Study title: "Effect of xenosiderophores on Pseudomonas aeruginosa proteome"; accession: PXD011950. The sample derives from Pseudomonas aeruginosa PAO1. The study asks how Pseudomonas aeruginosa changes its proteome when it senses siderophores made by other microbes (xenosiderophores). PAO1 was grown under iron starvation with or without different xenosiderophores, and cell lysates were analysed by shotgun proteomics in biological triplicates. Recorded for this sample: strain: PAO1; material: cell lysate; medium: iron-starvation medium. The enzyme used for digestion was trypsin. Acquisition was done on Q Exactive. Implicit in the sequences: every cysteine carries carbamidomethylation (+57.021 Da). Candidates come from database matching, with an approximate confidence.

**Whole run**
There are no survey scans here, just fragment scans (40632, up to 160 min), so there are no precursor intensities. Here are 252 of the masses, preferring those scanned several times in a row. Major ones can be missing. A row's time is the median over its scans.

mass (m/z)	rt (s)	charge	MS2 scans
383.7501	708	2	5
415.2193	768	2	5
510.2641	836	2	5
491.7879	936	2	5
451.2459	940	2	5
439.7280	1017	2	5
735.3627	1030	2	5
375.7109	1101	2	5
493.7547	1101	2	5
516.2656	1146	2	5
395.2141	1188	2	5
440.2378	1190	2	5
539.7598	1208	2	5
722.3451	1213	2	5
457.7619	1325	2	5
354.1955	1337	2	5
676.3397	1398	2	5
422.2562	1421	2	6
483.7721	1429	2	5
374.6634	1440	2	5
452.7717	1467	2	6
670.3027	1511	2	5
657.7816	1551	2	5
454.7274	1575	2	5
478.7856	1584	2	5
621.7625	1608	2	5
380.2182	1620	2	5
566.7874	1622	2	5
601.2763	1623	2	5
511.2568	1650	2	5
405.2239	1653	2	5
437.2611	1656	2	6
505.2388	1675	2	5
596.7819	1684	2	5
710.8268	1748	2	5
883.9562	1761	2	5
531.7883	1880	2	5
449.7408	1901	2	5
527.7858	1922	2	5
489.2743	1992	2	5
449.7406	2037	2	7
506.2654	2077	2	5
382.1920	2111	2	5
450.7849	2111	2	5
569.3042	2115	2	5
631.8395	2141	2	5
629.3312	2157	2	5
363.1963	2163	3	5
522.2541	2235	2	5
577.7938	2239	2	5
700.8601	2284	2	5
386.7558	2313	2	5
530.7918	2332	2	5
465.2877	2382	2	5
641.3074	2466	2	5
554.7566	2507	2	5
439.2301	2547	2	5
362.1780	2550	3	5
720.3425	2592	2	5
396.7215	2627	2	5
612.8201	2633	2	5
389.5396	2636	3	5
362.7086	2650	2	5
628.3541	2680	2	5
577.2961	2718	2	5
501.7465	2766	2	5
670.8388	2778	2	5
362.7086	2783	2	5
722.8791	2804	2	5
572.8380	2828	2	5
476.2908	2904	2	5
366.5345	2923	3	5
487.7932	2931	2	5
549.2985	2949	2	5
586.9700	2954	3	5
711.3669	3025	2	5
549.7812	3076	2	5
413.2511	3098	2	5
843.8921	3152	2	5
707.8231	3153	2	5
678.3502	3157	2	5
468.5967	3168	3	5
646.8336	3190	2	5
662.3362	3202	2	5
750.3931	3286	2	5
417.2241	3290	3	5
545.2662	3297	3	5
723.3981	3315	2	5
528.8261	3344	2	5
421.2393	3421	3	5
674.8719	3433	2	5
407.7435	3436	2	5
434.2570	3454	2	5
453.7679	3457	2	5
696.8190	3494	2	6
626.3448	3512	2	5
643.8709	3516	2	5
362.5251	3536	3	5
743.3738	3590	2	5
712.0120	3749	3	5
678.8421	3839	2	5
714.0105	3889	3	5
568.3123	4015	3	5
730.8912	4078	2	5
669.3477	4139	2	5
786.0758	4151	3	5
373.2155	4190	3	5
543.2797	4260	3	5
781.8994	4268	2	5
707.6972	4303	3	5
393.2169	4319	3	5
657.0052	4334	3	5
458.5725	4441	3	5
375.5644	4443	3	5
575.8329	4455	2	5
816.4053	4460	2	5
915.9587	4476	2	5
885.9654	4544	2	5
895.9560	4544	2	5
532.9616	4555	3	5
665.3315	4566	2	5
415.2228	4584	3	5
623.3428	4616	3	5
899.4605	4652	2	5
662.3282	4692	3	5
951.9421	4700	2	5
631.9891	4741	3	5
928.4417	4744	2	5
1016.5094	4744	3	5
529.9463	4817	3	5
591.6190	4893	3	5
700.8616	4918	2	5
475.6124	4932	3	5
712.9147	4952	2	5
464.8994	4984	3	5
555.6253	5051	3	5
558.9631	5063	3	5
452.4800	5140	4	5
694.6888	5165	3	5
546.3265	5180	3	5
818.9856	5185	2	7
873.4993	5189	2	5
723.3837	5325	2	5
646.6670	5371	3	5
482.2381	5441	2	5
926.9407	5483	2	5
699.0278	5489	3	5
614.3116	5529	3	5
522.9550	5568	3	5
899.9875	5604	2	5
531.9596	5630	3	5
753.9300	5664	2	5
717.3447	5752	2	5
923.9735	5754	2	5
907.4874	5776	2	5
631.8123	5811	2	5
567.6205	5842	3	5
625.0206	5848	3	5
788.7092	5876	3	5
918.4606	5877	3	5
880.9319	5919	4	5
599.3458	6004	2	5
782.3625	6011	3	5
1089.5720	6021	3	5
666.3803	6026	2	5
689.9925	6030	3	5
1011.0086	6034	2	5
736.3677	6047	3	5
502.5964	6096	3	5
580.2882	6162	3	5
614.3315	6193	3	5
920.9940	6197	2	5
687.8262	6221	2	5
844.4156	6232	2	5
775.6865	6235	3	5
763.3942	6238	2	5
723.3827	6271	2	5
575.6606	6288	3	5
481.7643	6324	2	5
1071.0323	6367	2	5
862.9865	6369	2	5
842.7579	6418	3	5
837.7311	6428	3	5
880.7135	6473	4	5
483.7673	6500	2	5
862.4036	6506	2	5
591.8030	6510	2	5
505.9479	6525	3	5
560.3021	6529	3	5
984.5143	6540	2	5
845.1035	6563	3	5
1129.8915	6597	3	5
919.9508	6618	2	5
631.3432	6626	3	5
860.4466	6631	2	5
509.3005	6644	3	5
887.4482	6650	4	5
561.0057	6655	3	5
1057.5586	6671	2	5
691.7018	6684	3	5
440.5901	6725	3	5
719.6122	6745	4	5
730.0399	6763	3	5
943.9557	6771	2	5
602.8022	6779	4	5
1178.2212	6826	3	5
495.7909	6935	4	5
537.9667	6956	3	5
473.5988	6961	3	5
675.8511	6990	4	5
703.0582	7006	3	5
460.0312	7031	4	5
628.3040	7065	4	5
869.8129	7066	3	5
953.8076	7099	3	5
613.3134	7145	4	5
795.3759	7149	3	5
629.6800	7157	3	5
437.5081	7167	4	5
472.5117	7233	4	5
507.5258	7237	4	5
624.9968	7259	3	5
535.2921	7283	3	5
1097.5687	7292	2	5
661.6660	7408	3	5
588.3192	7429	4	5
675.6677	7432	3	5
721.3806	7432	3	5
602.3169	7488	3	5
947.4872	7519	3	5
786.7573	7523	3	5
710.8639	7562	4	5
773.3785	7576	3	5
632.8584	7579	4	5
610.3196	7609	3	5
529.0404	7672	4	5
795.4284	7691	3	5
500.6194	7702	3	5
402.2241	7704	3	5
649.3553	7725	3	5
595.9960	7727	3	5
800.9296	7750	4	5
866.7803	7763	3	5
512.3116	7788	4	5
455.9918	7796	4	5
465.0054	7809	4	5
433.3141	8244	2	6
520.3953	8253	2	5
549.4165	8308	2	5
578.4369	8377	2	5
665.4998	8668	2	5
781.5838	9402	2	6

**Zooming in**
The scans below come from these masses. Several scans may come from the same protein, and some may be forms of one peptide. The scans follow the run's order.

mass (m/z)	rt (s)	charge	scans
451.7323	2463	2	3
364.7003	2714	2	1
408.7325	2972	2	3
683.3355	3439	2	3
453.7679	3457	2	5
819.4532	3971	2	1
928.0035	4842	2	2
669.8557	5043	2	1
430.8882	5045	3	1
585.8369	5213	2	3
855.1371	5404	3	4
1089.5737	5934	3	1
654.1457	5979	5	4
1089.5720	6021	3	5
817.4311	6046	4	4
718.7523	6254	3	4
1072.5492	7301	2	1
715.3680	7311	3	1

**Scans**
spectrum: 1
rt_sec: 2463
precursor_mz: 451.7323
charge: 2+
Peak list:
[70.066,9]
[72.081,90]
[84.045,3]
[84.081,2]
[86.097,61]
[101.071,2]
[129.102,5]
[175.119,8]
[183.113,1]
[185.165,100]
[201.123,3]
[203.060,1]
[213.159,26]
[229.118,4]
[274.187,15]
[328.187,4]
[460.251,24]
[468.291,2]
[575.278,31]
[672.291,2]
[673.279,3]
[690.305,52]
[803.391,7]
Ranking:
1) VLDN(+0.98)GEVR - 0.99
From: Co-chaperonin GroES (groES, P30720)
Peaks accounted for: [(175.12, "y1"), (274.19, "y2"), (460.25, "y4"), (575.28, "y5"), (690.31, "y6"), (803.39, "y7"), (213.16, "b2"), (328.19, "b3"), (672.29, "y6-H2O"), (673.28, "y6-NH3"), (185.17, "a2"), (201.12, "internal LD-CO"), (229.12, "internal LD"), (72.08, "immonium V"), (84.05, "immonium E-H2O"), (86.10, "immonium L/I")]

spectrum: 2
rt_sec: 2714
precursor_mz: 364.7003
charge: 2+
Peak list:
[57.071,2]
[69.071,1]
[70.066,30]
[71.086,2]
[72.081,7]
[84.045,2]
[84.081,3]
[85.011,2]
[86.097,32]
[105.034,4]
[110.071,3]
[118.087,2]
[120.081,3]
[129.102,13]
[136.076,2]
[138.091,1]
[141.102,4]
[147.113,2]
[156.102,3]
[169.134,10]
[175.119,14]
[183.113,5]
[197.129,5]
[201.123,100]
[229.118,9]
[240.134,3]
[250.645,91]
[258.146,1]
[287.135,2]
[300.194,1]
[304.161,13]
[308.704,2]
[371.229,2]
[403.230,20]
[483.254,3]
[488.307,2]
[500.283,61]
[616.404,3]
Ranking:
1) LDPANAK - 0.75
From: High-affinity zinc uptake system protein ZnuA (PA2407, Q9I174), if the peptide is right
Peaks accounted for: [(147.11, "y1"), (403.23, "y4"), (500.28, "y5"), (250.65, "y5(2+)"), (229.12, "b2"), (129.10, "y1-H2O"), (483.25, "y5-NH3"), (201.12, "a2"), (70.07, "immonium P"), (84.08, "immonium K-NH3"), (86.10, "immonium L/I")]

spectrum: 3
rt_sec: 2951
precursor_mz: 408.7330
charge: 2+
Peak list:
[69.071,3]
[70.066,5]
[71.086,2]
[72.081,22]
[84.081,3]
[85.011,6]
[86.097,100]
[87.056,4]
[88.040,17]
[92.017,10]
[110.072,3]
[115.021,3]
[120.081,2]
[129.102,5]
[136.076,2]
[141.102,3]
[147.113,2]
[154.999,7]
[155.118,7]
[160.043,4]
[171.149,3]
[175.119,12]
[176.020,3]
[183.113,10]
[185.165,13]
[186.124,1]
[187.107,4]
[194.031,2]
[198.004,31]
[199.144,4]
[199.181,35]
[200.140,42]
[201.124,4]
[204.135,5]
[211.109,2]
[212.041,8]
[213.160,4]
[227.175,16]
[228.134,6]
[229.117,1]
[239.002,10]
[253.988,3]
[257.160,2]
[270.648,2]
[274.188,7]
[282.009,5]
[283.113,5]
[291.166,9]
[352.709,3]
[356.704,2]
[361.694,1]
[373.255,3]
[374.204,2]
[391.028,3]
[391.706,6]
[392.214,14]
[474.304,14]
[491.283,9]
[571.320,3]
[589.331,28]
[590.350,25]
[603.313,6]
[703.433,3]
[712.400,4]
Ranking:
1) NLDTVVR - 0.98
From: High-affinity zinc uptake system protein ZnuA (PA2407, Q9I174)
Peaks accounted for: [(175.12, "y1"), (274.19, "y2"), (373.26, "y3"), (474.30, "y4"), (589.33, "y5"), (228.13, "b2"), (257.16, "y2-NH3"), (571.32, "y5-H2O"), (211.11, "b2-NH3"), (87.06, "a1"), (200.14, "a2"), (171.15, "internal VV-CO"), (183.11, "internal TV-H2O"), (199.14, "internal VV"), (201.12, "internal TV"), (229.12, "internal LD"), (72.08, "immonium V"), (86.10, "immonium L/I"), (88.04, "immonium D")]
Probably mixed in: ILVVTSGK, 2+, precursor 408.76. Ions: y1 147.11, y2 204.14, b2 227.18, y3 291.17, y4 392.21, y5 491.28, y6 590.35, y7 703.43

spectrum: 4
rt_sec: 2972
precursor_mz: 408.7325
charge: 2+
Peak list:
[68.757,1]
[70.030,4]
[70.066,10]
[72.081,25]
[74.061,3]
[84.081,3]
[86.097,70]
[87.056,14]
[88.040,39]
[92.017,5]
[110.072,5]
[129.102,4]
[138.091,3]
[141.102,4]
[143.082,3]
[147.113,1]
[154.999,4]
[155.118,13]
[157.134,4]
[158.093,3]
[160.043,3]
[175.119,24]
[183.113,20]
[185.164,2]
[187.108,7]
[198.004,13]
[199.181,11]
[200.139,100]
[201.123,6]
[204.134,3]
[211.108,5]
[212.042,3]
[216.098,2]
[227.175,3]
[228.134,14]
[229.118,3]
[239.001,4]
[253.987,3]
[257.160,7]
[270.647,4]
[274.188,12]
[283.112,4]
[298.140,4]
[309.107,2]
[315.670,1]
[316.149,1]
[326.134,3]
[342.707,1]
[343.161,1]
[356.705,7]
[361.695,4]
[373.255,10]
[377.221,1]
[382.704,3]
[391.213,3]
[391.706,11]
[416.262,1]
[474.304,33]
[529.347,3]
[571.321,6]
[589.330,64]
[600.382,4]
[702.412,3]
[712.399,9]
Same precursor as scan 3 and at about the same time. Recurring here: that scan's b2, y1, y2, y3, y4 and y5.
Ranking:
1) NLDTVVR - 0.99
From: High-affinity zinc uptake system protein ZnuA (PA2407, Q9I174)
Peaks accounted for: [(175.12, "y1"), (274.19, "y2"), (373.26, "y3"), (474.30, "y4"), (589.33, "y5"), (702.41, "y6"), (228.13, "b2"), (343.16, "b3"), (158.09, "y1-NH3"), (257.16, "y2-NH3"), (571.32, "y5-H2O"), (342.71, "y6-H2O(2+)"), (211.11, "b2-NH3"), (326.13, "b3-NH3"), (87.06, "a1"), (200.14, "a2"), (183.11, "internal TV-H2O"), (201.12, "internal TV"), (229.12, "internal LD"), (298.14, "internal DTV-H2O"), (316.15, "internal DTV"), (72.08, "immonium V"), (74.06, "immonium T"), (86.10, "immonium L/I"), (88.04, "immonium D")]

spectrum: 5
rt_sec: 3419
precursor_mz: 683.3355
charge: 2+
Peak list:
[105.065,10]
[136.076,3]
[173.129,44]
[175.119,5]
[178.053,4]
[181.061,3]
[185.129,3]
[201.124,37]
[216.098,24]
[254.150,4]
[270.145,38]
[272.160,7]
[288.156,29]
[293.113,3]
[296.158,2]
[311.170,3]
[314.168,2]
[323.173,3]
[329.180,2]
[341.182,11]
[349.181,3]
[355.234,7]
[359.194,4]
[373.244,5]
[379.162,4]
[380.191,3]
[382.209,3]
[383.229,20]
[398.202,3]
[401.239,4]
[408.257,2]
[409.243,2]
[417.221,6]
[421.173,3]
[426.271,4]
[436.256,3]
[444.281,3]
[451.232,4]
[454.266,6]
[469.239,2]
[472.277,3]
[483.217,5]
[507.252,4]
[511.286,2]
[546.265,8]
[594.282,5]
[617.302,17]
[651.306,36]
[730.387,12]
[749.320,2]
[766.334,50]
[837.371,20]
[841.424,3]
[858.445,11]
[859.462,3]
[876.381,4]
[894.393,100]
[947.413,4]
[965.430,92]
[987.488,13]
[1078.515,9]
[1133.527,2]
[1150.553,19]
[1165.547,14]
Ranking: no reliable match

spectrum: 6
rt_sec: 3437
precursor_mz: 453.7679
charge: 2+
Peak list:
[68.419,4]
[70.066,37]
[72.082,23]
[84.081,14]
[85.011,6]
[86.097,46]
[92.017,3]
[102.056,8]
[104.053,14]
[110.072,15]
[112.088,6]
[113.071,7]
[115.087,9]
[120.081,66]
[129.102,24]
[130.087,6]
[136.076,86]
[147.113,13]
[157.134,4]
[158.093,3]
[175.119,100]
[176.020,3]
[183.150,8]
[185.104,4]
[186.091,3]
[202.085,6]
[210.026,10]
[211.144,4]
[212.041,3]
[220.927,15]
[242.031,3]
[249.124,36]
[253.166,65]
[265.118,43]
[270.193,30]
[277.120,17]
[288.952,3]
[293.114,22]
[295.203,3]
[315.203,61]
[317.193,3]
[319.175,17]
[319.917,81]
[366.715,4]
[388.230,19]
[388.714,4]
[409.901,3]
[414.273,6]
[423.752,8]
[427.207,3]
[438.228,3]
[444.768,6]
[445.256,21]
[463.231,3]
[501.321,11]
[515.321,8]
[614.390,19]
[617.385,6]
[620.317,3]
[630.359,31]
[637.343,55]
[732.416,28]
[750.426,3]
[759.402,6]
Ranking:
1) LRPLHDR - 0.80
From: Co-chaperonin GroES (groES, P30720), if the peptide is right
Peaks accounted for: [(175.12, "y1"), (427.21, "y3"), (637.34, "y5"), (319.18, "y5(2+)"), (270.19, "b2"), (617.39, "b5"), (732.42, "b6"), (366.72, "b6(2+)"), (158.09, "y1-NH3"), (620.32, "y5-NH3"), (388.71, "y6-NH3(2+)"), (253.17, "b2-NH3"), (445.26, "p-NH3(2+)"), (463.23, "internal PLHD"), (70.07, "immonium P"), (86.10, "immonium L/I"), (110.07, "immonium H"), (112.09, "immonium R-NH3")]
Probably mixed in: YEVTVPAK, 2+, precursor 453.75. Ions: y1 147.11, b2 293.11, y3 315.20, y4 414.27, y5 515.32, y6 614.39

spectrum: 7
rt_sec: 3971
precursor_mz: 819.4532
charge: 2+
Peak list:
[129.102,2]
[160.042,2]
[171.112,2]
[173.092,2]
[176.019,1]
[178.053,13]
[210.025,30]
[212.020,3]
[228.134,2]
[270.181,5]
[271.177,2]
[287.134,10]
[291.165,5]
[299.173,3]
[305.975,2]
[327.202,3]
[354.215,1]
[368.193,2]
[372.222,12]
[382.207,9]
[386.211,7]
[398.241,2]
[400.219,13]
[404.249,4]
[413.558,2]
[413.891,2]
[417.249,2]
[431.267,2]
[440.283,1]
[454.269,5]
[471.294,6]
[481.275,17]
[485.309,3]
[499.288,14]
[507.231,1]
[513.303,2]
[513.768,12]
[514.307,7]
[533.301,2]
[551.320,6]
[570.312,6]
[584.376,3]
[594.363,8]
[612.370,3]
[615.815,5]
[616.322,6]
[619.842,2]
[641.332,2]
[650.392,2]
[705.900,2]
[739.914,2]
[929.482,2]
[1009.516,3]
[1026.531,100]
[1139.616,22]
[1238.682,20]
Ranking:
1) TAGGIVLPGSAAEKPNR - 0.99
From: Co-chaperonin GroES (groES, P30720)
Peaks accounted for: [(386.21, "y3"), (514.31, "y4"), (929.48, "y9"), (1026.53, "y10"), (513.77, "y10(2+)"), (1139.62, "y11"), (570.31, "y11(2+)"), (1238.68, "y12"), (619.84, "y12(2+)"), (173.09, "b2"), (287.13, "b4"), (400.22, "b5"), (499.29, "b6"), (612.37, "b7"), (1009.52, "y10-NH3"), (382.21, "b5-H2O"), (481.28, "b6-H2O"), (594.36, "b7-H2O"), (372.22, "a5"), (471.29, "a6"), (584.38, "a7"), (171.11, "internal GI"), (228.13, "internal GGI"), (270.18, "internal GIV"), (299.17, "internal AGGI"), (327.20, "internal GGIV")]

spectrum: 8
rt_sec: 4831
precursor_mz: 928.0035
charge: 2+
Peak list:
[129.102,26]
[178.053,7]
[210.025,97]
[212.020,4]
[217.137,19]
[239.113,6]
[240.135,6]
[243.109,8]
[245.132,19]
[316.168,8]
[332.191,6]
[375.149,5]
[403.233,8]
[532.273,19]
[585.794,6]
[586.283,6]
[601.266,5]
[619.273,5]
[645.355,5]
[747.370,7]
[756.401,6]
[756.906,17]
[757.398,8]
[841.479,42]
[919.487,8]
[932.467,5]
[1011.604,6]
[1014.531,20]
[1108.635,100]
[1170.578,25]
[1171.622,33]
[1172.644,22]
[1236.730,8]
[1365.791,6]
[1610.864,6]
Ranking:
1) MIASSEKPGIPVIEANAK - 0.99
From: High-affinity zinc uptake system protein ZnuA (PA2407, Q9I174)
Peaks accounted for: [(332.19, "y3"), (403.23, "y4"), (532.27, "y5"), (645.36, "y6"), (841.48, "y8"), (1108.64, "y11"), (1236.73, "y12"), (1365.79, "y13"), (1610.86, "y16"), (245.13, "b2"), (316.17, "b3"), (619.27, "b6"), (747.37, "b7"), (1014.53, "b10"), (129.10, "y1-H2O"), (601.27, "b6-H2O"), (217.14, "a2"), (919.49, "p-NH3(2+)"), (375.15, "internal ASSE")]

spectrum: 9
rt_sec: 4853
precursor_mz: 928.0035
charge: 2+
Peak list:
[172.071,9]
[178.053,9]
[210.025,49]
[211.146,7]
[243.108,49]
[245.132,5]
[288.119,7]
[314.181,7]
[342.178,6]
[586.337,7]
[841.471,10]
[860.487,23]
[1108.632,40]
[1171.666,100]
Same precursor as scan 8 and at about the same time. Recurring here: scan 8's b2, y8 and y11.
Ranking:
1) MIASSEKPGIPVIEANAK - 0.60
From: High-affinity zinc uptake system protein ZnuA (PA2407, Q9I174), if the peptide is right
Peaks accounted for: [(841.47, "y8"), (1108.63, "y11"), (245.13, "b2"), (314.18, "y3-H2O")]

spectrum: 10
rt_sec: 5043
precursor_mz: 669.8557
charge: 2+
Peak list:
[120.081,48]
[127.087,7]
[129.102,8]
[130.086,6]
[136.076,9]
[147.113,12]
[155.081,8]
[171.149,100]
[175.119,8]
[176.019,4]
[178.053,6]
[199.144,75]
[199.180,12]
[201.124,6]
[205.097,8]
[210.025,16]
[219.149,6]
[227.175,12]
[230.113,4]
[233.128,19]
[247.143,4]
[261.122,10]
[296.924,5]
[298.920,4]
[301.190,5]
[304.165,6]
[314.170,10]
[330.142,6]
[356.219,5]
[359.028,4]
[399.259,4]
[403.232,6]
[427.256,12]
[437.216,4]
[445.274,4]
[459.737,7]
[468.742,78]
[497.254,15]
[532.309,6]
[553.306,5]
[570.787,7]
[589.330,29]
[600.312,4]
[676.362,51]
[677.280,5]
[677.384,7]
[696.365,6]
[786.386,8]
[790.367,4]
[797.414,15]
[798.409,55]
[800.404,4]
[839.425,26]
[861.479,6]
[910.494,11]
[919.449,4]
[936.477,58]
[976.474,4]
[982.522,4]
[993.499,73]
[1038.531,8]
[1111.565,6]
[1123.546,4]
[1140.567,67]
Ranking:
1) VVFGPYSGSNAIK - 0.99
From: Co-chaperonin GroES (groES, P30720)
Peaks accounted for: [(147.11, "y1"), (445.27, "y4"), (532.31, "y5"), (589.33, "y6"), (676.36, "y7"), (839.43, "y8"), (936.48, "y9"), (468.74, "y9(2+)"), (993.50, "y10"), (497.25, "y10(2+)"), (1140.57, "y11"), (570.79, "y11(2+)"), (199.14, "b2"), (403.23, "b4"), (129.10, "y1-H2O"), (130.09, "y1-NH3"), (919.45, "y9-NH3"), (459.74, "y9-H2O(2+)"), (976.47, "y10-NH3"), (1123.55, "y11-NH3"), (171.15, "a2"), (127.09, "internal GP-CO"), (155.08, "internal GP"), (205.10, "internal FG"), (219.15, "internal VF-CO"), (233.13, "internal PY-CO"), (247.14, "internal VF"), (261.12, "internal PY"), (304.17, "internal VFG"), (330.14, "internal GSNA"), (120.08, "immonium F"), (136.08, "immonium Y")]
Probably mixed in: LLEALPTPAAGER, 2+, precursor 669.38. Ions: y1 175.12, b2 227.18, b3 356.22, b4 427.26, y6 600.31, y8 798.41

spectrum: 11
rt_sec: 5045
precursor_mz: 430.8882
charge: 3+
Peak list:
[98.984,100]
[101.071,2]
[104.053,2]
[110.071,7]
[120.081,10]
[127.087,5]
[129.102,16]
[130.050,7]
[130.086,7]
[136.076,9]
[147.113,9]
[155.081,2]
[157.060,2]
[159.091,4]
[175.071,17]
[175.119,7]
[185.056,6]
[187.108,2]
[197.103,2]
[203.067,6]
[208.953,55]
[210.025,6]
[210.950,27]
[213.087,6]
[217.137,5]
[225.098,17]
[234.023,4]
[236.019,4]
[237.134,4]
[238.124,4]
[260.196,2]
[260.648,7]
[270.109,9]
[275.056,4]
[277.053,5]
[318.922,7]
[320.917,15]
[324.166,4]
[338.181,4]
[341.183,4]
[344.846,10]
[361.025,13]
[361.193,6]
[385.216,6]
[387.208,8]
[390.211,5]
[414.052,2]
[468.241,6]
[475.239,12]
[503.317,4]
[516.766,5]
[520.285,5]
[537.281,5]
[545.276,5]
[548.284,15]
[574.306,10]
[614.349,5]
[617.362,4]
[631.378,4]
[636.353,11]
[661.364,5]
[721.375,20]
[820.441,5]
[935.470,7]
Ranking: unassigned
Part of the spectrum fits: DSGPDVFVHYR, 3+, precursor 431.21. Ions: y1 175.12, b2 203.07, y2 338.18, y3 475.24, y4 574.31, y5 721.38, y6 820.44, y7 935.47

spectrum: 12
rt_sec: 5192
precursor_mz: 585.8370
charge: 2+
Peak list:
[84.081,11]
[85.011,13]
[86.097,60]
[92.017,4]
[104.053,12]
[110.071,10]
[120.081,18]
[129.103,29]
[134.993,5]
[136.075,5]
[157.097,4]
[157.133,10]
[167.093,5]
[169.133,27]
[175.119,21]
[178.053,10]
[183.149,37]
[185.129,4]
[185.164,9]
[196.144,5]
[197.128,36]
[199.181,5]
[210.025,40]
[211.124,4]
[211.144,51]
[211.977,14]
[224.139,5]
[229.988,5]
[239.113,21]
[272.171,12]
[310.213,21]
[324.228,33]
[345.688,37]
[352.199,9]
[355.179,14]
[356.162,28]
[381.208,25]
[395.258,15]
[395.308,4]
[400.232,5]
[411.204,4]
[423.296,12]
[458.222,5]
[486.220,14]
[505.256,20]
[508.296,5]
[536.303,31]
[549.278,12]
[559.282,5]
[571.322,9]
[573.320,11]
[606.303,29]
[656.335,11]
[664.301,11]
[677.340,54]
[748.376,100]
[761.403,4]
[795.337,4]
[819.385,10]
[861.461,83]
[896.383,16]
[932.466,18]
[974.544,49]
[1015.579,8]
Ranking:
1) VPLLAATGMAAR - 0.99
From: High-affinity zinc uptake system protein ZnuA (PA2407, Q9I174)
Peaks accounted for: [(175.12, "y1"), (505.26, "y5"), (606.30, "y6"), (677.34, "y7"), (748.38, "y8"), (861.46, "y9"), (974.54, "y10"), (536.30, "y11(2+)"), (197.13, "b2"), (310.21, "b3"), (423.30, "b4"), (169.13, "a2"), (157.13, "internal LA-CO"), (183.15, "internal PL-CO"), (185.13, "internal LA"), (211.14, "internal PL"), (324.23, "internal PLL"), (86.10, "immonium L/I"), (104.05, "immonium M")]

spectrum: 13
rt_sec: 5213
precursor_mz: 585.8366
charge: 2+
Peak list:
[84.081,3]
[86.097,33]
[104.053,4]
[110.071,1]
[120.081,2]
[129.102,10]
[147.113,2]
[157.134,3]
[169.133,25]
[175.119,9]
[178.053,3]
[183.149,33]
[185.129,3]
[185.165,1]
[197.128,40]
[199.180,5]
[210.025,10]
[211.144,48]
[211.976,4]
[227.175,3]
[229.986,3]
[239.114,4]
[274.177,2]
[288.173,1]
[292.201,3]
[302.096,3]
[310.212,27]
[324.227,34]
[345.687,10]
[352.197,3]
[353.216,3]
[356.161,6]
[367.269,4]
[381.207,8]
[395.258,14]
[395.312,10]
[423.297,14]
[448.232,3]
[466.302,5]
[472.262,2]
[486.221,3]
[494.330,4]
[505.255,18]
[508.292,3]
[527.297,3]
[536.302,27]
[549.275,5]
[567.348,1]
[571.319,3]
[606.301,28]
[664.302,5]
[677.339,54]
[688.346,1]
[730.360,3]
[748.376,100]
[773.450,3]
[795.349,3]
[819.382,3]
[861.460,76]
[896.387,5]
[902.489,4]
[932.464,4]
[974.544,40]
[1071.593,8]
Same precursor as scan 12 and at about the same time. The peaks in common include scan 12's y1, y5, y6, y7, y8, y9, y10 and y11(2+).
Ranking:
1) VPLLAATGMAAR - 0.99
From: High-affinity zinc uptake system protein ZnuA (PA2407, Q9I174)
Peaks accounted for: [(175.12, "y1"), (448.23, "y4"), (505.26, "y5"), (606.30, "y6"), (677.34, "y7"), (748.38, "y8"), (861.46, "y9"), (974.54, "y10"), (1071.59, "y11"), (536.30, "y11(2+)"), (197.13, "b2"), (310.21, "b3"), (423.30, "b4"), (494.33, "b5"), (730.36, "y8-H2O"), (527.30, "y11-H2O(2+)"), (292.20, "b3-H2O"), (169.13, "a2"), (157.13, "internal LA-CO"), (183.15, "internal PL-CO"), (185.13, "internal LA"), (199.18, "internal LL-CO"), (211.14, "internal PL"), (227.18, "internal LL"), (324.23, "internal PLL"), (466.30, "internal PLLAA"), (567.35, "internal PLLAAT"), (86.10, "immonium L/I"), (104.05, "immonium M")]

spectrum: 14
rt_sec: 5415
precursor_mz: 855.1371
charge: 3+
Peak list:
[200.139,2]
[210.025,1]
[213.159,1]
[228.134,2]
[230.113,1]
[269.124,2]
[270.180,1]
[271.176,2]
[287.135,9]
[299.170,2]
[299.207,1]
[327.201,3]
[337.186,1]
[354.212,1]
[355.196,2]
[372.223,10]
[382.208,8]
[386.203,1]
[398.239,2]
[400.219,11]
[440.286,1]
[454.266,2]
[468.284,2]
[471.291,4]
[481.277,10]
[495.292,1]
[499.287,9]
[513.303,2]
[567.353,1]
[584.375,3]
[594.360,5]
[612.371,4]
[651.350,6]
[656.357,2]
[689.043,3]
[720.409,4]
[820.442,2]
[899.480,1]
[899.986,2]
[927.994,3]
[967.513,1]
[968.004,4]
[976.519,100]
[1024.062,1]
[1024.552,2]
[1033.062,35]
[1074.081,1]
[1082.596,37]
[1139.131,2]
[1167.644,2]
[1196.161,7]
Against scan 7, this peptide measures about 925.50 Da heavier. The peaks in common include scan 7's b4, b5, b6 and b7. Moved by the same mass, divided by the ion's charge: that scan's y10(2+) to 976.52 (y20(2+) here), y11(2+) to 1033.06 (y21(2+) here), y12(2+) to 1082.60 (y22(2+) here).
Ranking:
1) TAGGIVLPGSAAEKPNRGEVVAVGTGR - 0.90
From: Co-chaperonin GroES (groES, P30720)
Peaks accounted for: [(656.36, "y13(2+)"), (720.41, "y14(2+)"), (820.44, "y16(2+)"), (899.48, "y18(2+)"), (927.99, "y19(2+)"), (976.52, "y20(2+)"), (1033.06, "y21(2+)"), (1082.60, "y22(2+)"), (1139.13, "y23(2+)"), (1167.64, "y24(2+)"), (1196.16, "y25(2+)"), (230.11, "b3"), (287.14, "b4"), (400.22, "b5"), (499.29, "b6"), (612.37, "b7"), (967.51, "y20-H2O(2+)"), (968.00, "y20-NH3(2+)"), (1024.06, "y21-H2O(2+)"), (1024.55, "y21-NH3(2+)"), (1074.08, "y22-NH3(2+)"), (269.12, "b4-H2O"), (382.21, "b5-H2O"), (481.28, "b6-H2O"), (594.36, "b7-H2O"), (372.22, "a5"), (471.29, "a6"), (584.38, "a7"), (213.16, "internal IV"), (228.13, "internal GGI"), (270.18, "internal GIV"), (299.17, "internal AGGI"), (327.20, "internal GGIV"), (337.19, "internal EKP-H2O"), (355.20, "internal EKP"), (899.99, "y18(2+) 13C")]

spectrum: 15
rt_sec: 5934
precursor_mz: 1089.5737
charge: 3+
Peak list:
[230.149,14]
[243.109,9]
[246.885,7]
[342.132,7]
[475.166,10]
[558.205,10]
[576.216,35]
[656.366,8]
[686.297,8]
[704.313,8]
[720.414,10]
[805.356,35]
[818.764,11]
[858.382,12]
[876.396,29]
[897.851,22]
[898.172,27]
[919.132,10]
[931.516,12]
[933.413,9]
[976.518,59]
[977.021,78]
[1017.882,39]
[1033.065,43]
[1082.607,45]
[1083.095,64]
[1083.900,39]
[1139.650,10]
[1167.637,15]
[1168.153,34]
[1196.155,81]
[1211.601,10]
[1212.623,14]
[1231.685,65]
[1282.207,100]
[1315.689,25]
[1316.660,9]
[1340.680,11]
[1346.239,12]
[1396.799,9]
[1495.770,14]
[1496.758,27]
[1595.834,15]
Against scan 14, this peptide measures about 703.31 Da heavier. The peaks in common include that scan's y13(2+), y14(2+), y20(2+), y21(2+), y22(2+), y24(2+) and y25(2+). Moved by the same mass: scan 14's b3 to 933.41 (b9 here), b7 to 1315.69 (b13 here).
Ranking:
1) SEEETKTAGGIVLPGSAAEKPNRGEVVAVGTGR - 0.90
From: Co-chaperonin GroES (groES, P30720)
Peaks accounted for: [(656.37, "y13(2+)"), (720.41, "y14(2+)"), (976.52, "y20(2+)"), (1033.07, "y21(2+)"), (1082.61, "y22(2+)"), (1167.64, "y24(2+)"), (1196.16, "y25(2+)"), (1231.69, "y26(2+)"), (1282.21, "y27(2+)"), (1346.24, "y28(2+)"), (1396.80, "y29(2+)"), (475.17, "b4"), (576.22, "b5"), (704.31, "b6"), (805.36, "b7"), (876.40, "b8"), (933.41, "b9"), (1315.69, "b13"), (558.21, "b5-H2O"), (686.30, "b6-H2O"), (858.38, "b8-H2O"), (1083.90, "p-NH3(3+)"), (230.15, "internal TK"), (977.02, "y20(2+) 13C")]

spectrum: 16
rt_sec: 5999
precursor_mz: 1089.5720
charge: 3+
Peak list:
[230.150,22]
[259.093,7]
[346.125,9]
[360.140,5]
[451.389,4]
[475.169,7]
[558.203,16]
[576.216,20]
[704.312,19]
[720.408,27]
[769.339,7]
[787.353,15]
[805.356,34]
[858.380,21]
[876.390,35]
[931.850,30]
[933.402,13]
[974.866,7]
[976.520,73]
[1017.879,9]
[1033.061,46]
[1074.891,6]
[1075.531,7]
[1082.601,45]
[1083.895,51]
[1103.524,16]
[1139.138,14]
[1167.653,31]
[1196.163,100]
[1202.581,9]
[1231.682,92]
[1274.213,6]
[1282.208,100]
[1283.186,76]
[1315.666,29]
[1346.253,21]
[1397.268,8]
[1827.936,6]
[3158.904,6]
The same precursor as scan 15. Shared peaks include that scan's y20(2+), y21(2+), y22(2+), y24(2+), y25(2+), y26(2+), y27(2+) and y28(2+).
Ranking:
1) SEEETKTAGGIVLPGSAAEKPNRGEVVAVGTGR - 0.90
From: Co-chaperonin GroES (groES, P30720)
Peaks accounted for: [(720.41, "y14(2+)"), (976.52, "y20(2+)"), (1033.06, "y21(2+)"), (1082.60, "y22(2+)"), (1139.14, "y23(2+)"), (1167.65, "y24(2+)"), (1196.16, "y25(2+)"), (1231.68, "y26(2+)"), (1282.21, "y27(2+)"), (1346.25, "y28(2+)"), (346.13, "b3"), (475.17, "b4"), (576.22, "b5"), (704.31, "b6"), (805.36, "b7"), (876.39, "b8"), (1103.52, "b11"), (1202.58, "b12"), (1315.67, "b13"), (558.20, "b5-H2O"), (787.35, "b7-H2O"), (858.38, "b8-H2O"), (1075.53, "b22-NH3(2+)"), (1083.90, "p-NH3(3+)"), (230.15, "internal TK"), (259.09, "internal EE"), (360.14, "internal EET")]

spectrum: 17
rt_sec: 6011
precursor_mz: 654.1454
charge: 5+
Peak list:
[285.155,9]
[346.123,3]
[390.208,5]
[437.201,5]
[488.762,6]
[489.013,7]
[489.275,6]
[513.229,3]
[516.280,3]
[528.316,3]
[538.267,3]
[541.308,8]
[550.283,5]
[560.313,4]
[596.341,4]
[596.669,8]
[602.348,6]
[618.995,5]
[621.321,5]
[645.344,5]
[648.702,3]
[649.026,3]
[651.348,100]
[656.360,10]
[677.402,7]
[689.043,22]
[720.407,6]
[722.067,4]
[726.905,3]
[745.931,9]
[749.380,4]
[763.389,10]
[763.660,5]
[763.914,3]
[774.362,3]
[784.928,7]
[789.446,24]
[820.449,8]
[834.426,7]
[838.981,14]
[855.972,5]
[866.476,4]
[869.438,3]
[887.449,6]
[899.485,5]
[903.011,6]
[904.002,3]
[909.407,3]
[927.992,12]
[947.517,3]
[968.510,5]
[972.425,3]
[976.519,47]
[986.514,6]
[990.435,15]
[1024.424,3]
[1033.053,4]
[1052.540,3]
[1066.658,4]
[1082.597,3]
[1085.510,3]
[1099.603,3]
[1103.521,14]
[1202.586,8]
Same neutral mass as scan 16, at another charge and at about the same time. Shared peaks include scan 16's b3, b11, b12, y14(2+), y20(2+), y21(2+) and y22(2+).
Ranking:
1) SEEETKTAGGIVLPGSAAEKPNRGEVVAVGTGR - 0.90
From: Co-chaperonin GroES (groES, P30720)
Peaks accounted for: [(390.21, "y4"), (489.28, "y5"), (560.31, "y6"), (656.36, "y13(2+)"), (720.41, "y14(2+)"), (784.93, "y15(2+)"), (820.45, "y16(2+)"), (855.97, "y17(2+)"), (899.49, "y18(2+)"), (927.99, "y19(2+)"), (619.00, "y19(3+)"), (976.52, "y20(2+)"), (651.35, "y20(3+)"), (1033.05, "y21(2+)"), (689.04, "y21(3+)"), (1082.60, "y22(2+)"), (722.07, "y22(3+)"), (346.12, "b3"), (990.44, "b10"), (1103.52, "b11"), (1202.59, "b12"), (972.43, "b10-H2O"), (1085.51, "b11-H2O"), (513.23, "internal PGSAAE")]

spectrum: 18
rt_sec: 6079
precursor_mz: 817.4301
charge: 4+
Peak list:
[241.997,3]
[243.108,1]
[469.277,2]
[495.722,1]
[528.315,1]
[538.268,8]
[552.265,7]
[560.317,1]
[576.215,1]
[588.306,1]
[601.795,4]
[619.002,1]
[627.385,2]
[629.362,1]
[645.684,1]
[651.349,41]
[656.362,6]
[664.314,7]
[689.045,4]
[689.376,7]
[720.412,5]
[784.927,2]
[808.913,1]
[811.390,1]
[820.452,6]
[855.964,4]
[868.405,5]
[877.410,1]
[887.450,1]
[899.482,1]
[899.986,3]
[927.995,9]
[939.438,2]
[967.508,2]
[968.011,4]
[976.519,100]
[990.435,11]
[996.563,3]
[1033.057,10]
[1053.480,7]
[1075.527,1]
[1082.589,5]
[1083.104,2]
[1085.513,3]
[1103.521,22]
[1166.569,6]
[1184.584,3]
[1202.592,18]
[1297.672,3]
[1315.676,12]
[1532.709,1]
Same neutral mass as scan 17, in a different charge state. The peaks in common include scan 17's y18(2+), y19(2+), y19(3+), y20(2+), y20(3+), y21(2+), y21(3+) and y22(2+).
Ranking:
1) SEEETKTAGGIVLPGSAAEKPNRGEVVAVGTGR - 0.90
From: Co-chaperonin GroES (groES, P30720)
Peaks accounted for: [(560.32, "y6"), (656.36, "y13(2+)"), (720.41, "y14(2+)"), (784.93, "y15(2+)"), (820.45, "y16(2+)"), (855.96, "y17(2+)"), (899.48, "y18(2+)"), (928.00, "y19(2+)"), (619.00, "y19(3+)"), (976.52, "y20(2+)"), (651.35, "y20(3+)"), (1033.06, "y21(2+)"), (689.05, "y21(3+)"), (1082.59, "y22(2+)"), (576.22, "b5"), (990.44, "b10"), (495.72, "b10(2+)"), (1103.52, "b11"), (552.27, "b11(2+)"), (1202.59, "b12"), (601.80, "b12(2+)"), (1315.68, "b13"), (967.51, "y20-H2O(2+)"), (968.01, "y20-NH3(2+)"), (1085.51, "b11-H2O"), (1184.58, "b12-H2O"), (1297.67, "b13-H2O"), (1075.53, "b22-NH3(2+)"), (689.38, "y21(3+) 13C")]

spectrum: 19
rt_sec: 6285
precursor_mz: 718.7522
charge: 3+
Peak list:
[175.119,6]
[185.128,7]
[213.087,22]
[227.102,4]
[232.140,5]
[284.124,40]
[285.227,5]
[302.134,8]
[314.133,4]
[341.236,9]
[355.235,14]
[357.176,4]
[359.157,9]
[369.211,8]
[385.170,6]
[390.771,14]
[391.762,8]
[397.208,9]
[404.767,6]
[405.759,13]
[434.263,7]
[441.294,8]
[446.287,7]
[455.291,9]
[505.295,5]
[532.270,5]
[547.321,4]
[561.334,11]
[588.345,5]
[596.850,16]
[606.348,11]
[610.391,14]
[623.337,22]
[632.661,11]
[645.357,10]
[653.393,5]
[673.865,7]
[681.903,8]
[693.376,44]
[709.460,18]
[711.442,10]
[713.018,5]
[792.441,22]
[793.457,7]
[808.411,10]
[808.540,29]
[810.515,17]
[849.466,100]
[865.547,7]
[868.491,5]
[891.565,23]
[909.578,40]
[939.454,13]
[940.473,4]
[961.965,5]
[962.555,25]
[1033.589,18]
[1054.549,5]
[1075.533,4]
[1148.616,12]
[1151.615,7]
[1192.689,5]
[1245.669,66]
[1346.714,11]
Ranking: no reliable match

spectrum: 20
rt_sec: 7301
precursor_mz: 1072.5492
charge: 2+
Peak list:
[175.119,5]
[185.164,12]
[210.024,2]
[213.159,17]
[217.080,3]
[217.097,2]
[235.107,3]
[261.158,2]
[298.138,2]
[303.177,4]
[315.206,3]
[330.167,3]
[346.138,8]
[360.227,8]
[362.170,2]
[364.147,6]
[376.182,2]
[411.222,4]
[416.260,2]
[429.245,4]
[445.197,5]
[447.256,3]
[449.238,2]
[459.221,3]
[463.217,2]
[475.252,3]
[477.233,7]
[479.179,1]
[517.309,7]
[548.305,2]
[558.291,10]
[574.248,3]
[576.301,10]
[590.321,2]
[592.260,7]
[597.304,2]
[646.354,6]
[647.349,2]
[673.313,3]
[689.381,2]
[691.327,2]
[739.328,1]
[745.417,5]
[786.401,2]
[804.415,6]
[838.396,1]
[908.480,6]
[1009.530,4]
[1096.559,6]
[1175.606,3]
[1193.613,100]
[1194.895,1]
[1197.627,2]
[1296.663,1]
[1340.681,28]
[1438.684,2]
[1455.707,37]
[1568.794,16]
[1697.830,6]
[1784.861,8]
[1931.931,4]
Ranking:
1) VIFSEIDFPSTYVETIQR - 0.99
From: High-affinity zinc uptake system protein ZnuA (PA2407, Q9I174)
Peaks accounted for: [(175.12, "y1"), (303.18, "y2"), (416.26, "y3"), (517.31, "y4"), (646.35, "y5"), (745.42, "y6"), (908.48, "y7"), (1009.53, "y8"), (1096.56, "y9"), (1193.61, "y10"), (597.30, "y10(2+)"), (1340.68, "y11"), (1455.71, "y12"), (1568.79, "y13"), (1697.83, "y14"), (1784.86, "y15"), (1931.93, "y16"), (213.16, "b2"), (360.23, "b3"), (447.26, "b4"), (576.30, "b5"), (689.38, "b6"), (804.42, "b7"), (1175.61, "y10-H2O"), (1438.68, "y12-NH3"), (429.25, "b4-H2O"), (558.29, "b5-H2O"), (786.40, "b7-H2O"), (185.16, "a2"), (548.31, "a5"), (217.08, "internal SE"), (217.10, "internal FS-H2O"), (235.11, "internal FS"), (261.16, "internal IF"), (330.17, "internal SEI"), (346.14, "internal FSE-H2O"), (364.15, "internal FSE"), (477.23, "internal IFSE")]

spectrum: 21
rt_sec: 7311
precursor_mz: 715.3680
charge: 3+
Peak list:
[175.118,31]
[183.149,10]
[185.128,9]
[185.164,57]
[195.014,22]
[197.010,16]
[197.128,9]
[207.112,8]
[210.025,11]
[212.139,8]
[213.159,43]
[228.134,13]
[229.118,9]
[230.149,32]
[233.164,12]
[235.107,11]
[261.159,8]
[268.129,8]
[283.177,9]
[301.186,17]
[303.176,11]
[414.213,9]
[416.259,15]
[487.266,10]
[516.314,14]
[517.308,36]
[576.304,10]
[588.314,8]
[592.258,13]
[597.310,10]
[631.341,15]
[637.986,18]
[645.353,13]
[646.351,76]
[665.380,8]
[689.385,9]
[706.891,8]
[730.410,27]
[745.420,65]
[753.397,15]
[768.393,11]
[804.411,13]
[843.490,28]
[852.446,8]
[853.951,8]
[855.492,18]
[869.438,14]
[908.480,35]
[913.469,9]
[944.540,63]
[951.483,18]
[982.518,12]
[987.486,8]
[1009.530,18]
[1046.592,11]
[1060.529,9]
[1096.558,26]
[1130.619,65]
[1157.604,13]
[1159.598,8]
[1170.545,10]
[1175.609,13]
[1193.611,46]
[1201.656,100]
The same neutral mass as scan 20, at another charge and at about the same time. Shared peaks include scan 20's y4, y5, y6, y7, y8, y9, y10 and y10(2+).
Ranking:
1) VIFSEIDFPSTYVETIQR - 0.99
From: High-affinity zinc uptake system protein ZnuA (PA2407, Q9I174)
Peaks accounted for: [(175.12, "y1"), (303.18, "y2"), (416.26, "y3"), (517.31, "y4"), (646.35, "y5"), (745.42, "y6"), (908.48, "y7"), (1009.53, "y8"), (1096.56, "y9"), (1193.61, "y10"), (597.31, "y10(2+)"), (213.16, "b2"), (576.30, "b5"), (689.39, "b6"), (804.41, "b7"), (951.48, "b8"), (1175.61, "y10-H2O"), (185.16, "a2"), (207.11, "internal FS-CO"), (229.12, "internal ID"), (233.16, "internal IF-CO"), (235.11, "internal FS"), (261.16, "internal IF")]

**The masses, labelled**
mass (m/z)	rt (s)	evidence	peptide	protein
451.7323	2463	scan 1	VLDN(+0.98)GEVR	groES
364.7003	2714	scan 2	LDPANAK (uncertain)	High-affinity zinc uptake system protein ZnuA (Q9I174), if the peptide is right
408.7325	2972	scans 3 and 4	NLDTVVR	High-affinity zinc uptake system protein ZnuA (Q9I174)
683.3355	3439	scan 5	not assigned	-
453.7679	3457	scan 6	LRPLHDR (uncertain)	groES, if the peptide is right
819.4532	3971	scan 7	TAGGIVLPGSAAEKPNR	groES
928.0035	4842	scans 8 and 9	MIASSEKPGIPVIEANAK	High-affinity zinc uptake system protein ZnuA (Q9I174)
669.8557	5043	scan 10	VVFGPYSGSNAIK	groES
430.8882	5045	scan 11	not assigned	-
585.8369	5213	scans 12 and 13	VPLLAATGMAAR	High-affinity zinc uptake system protein ZnuA (Q9I174)
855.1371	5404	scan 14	TAGGIVLPGSAAEKPNRGEVVAVGTGR	groES
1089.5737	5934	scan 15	SEEETKTAGGIVLPGSAAEKPNRGEVVAVGTGR	groES
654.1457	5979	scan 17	SEEETKTAGGIVLPGSAAEKPNRGEVVAVGTGR	groES
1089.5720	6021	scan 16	SEEETKTAGGIVLPGSAAEKPNRGEVVAVGTGR	groES
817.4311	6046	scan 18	SEEETKTAGGIVLPGSAAEKPNRGEVVAVGTGR	groES
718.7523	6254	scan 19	not assigned	-
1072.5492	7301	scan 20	VIFSEIDFPSTYVETIQR	High-affinity zinc uptake system protein ZnuA (Q9I174)
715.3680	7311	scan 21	VIFSEIDFPSTYVETIQR	High-affinity zinc uptake system protein ZnuA (Q9I174)

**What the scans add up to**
- Scans 1, 7, 10, 14, 15, 16, 17 and 18: 5 peptides of Co-chaperonin GroES (groES, P30720). These scans cover residues 15-55 and 65-77 of its 97 residues. Scan 6 may belong here too.
- Scans 3, 4, 8, 12, 13, 20 and 21: 4 peptides of High-affinity zinc uptake system protein ZnuA (PA2407, Q9I174). These scans cover residues 109-138, 258-275 and 304-310 of its 317 residues. Scans 2 and 9 may belong here too.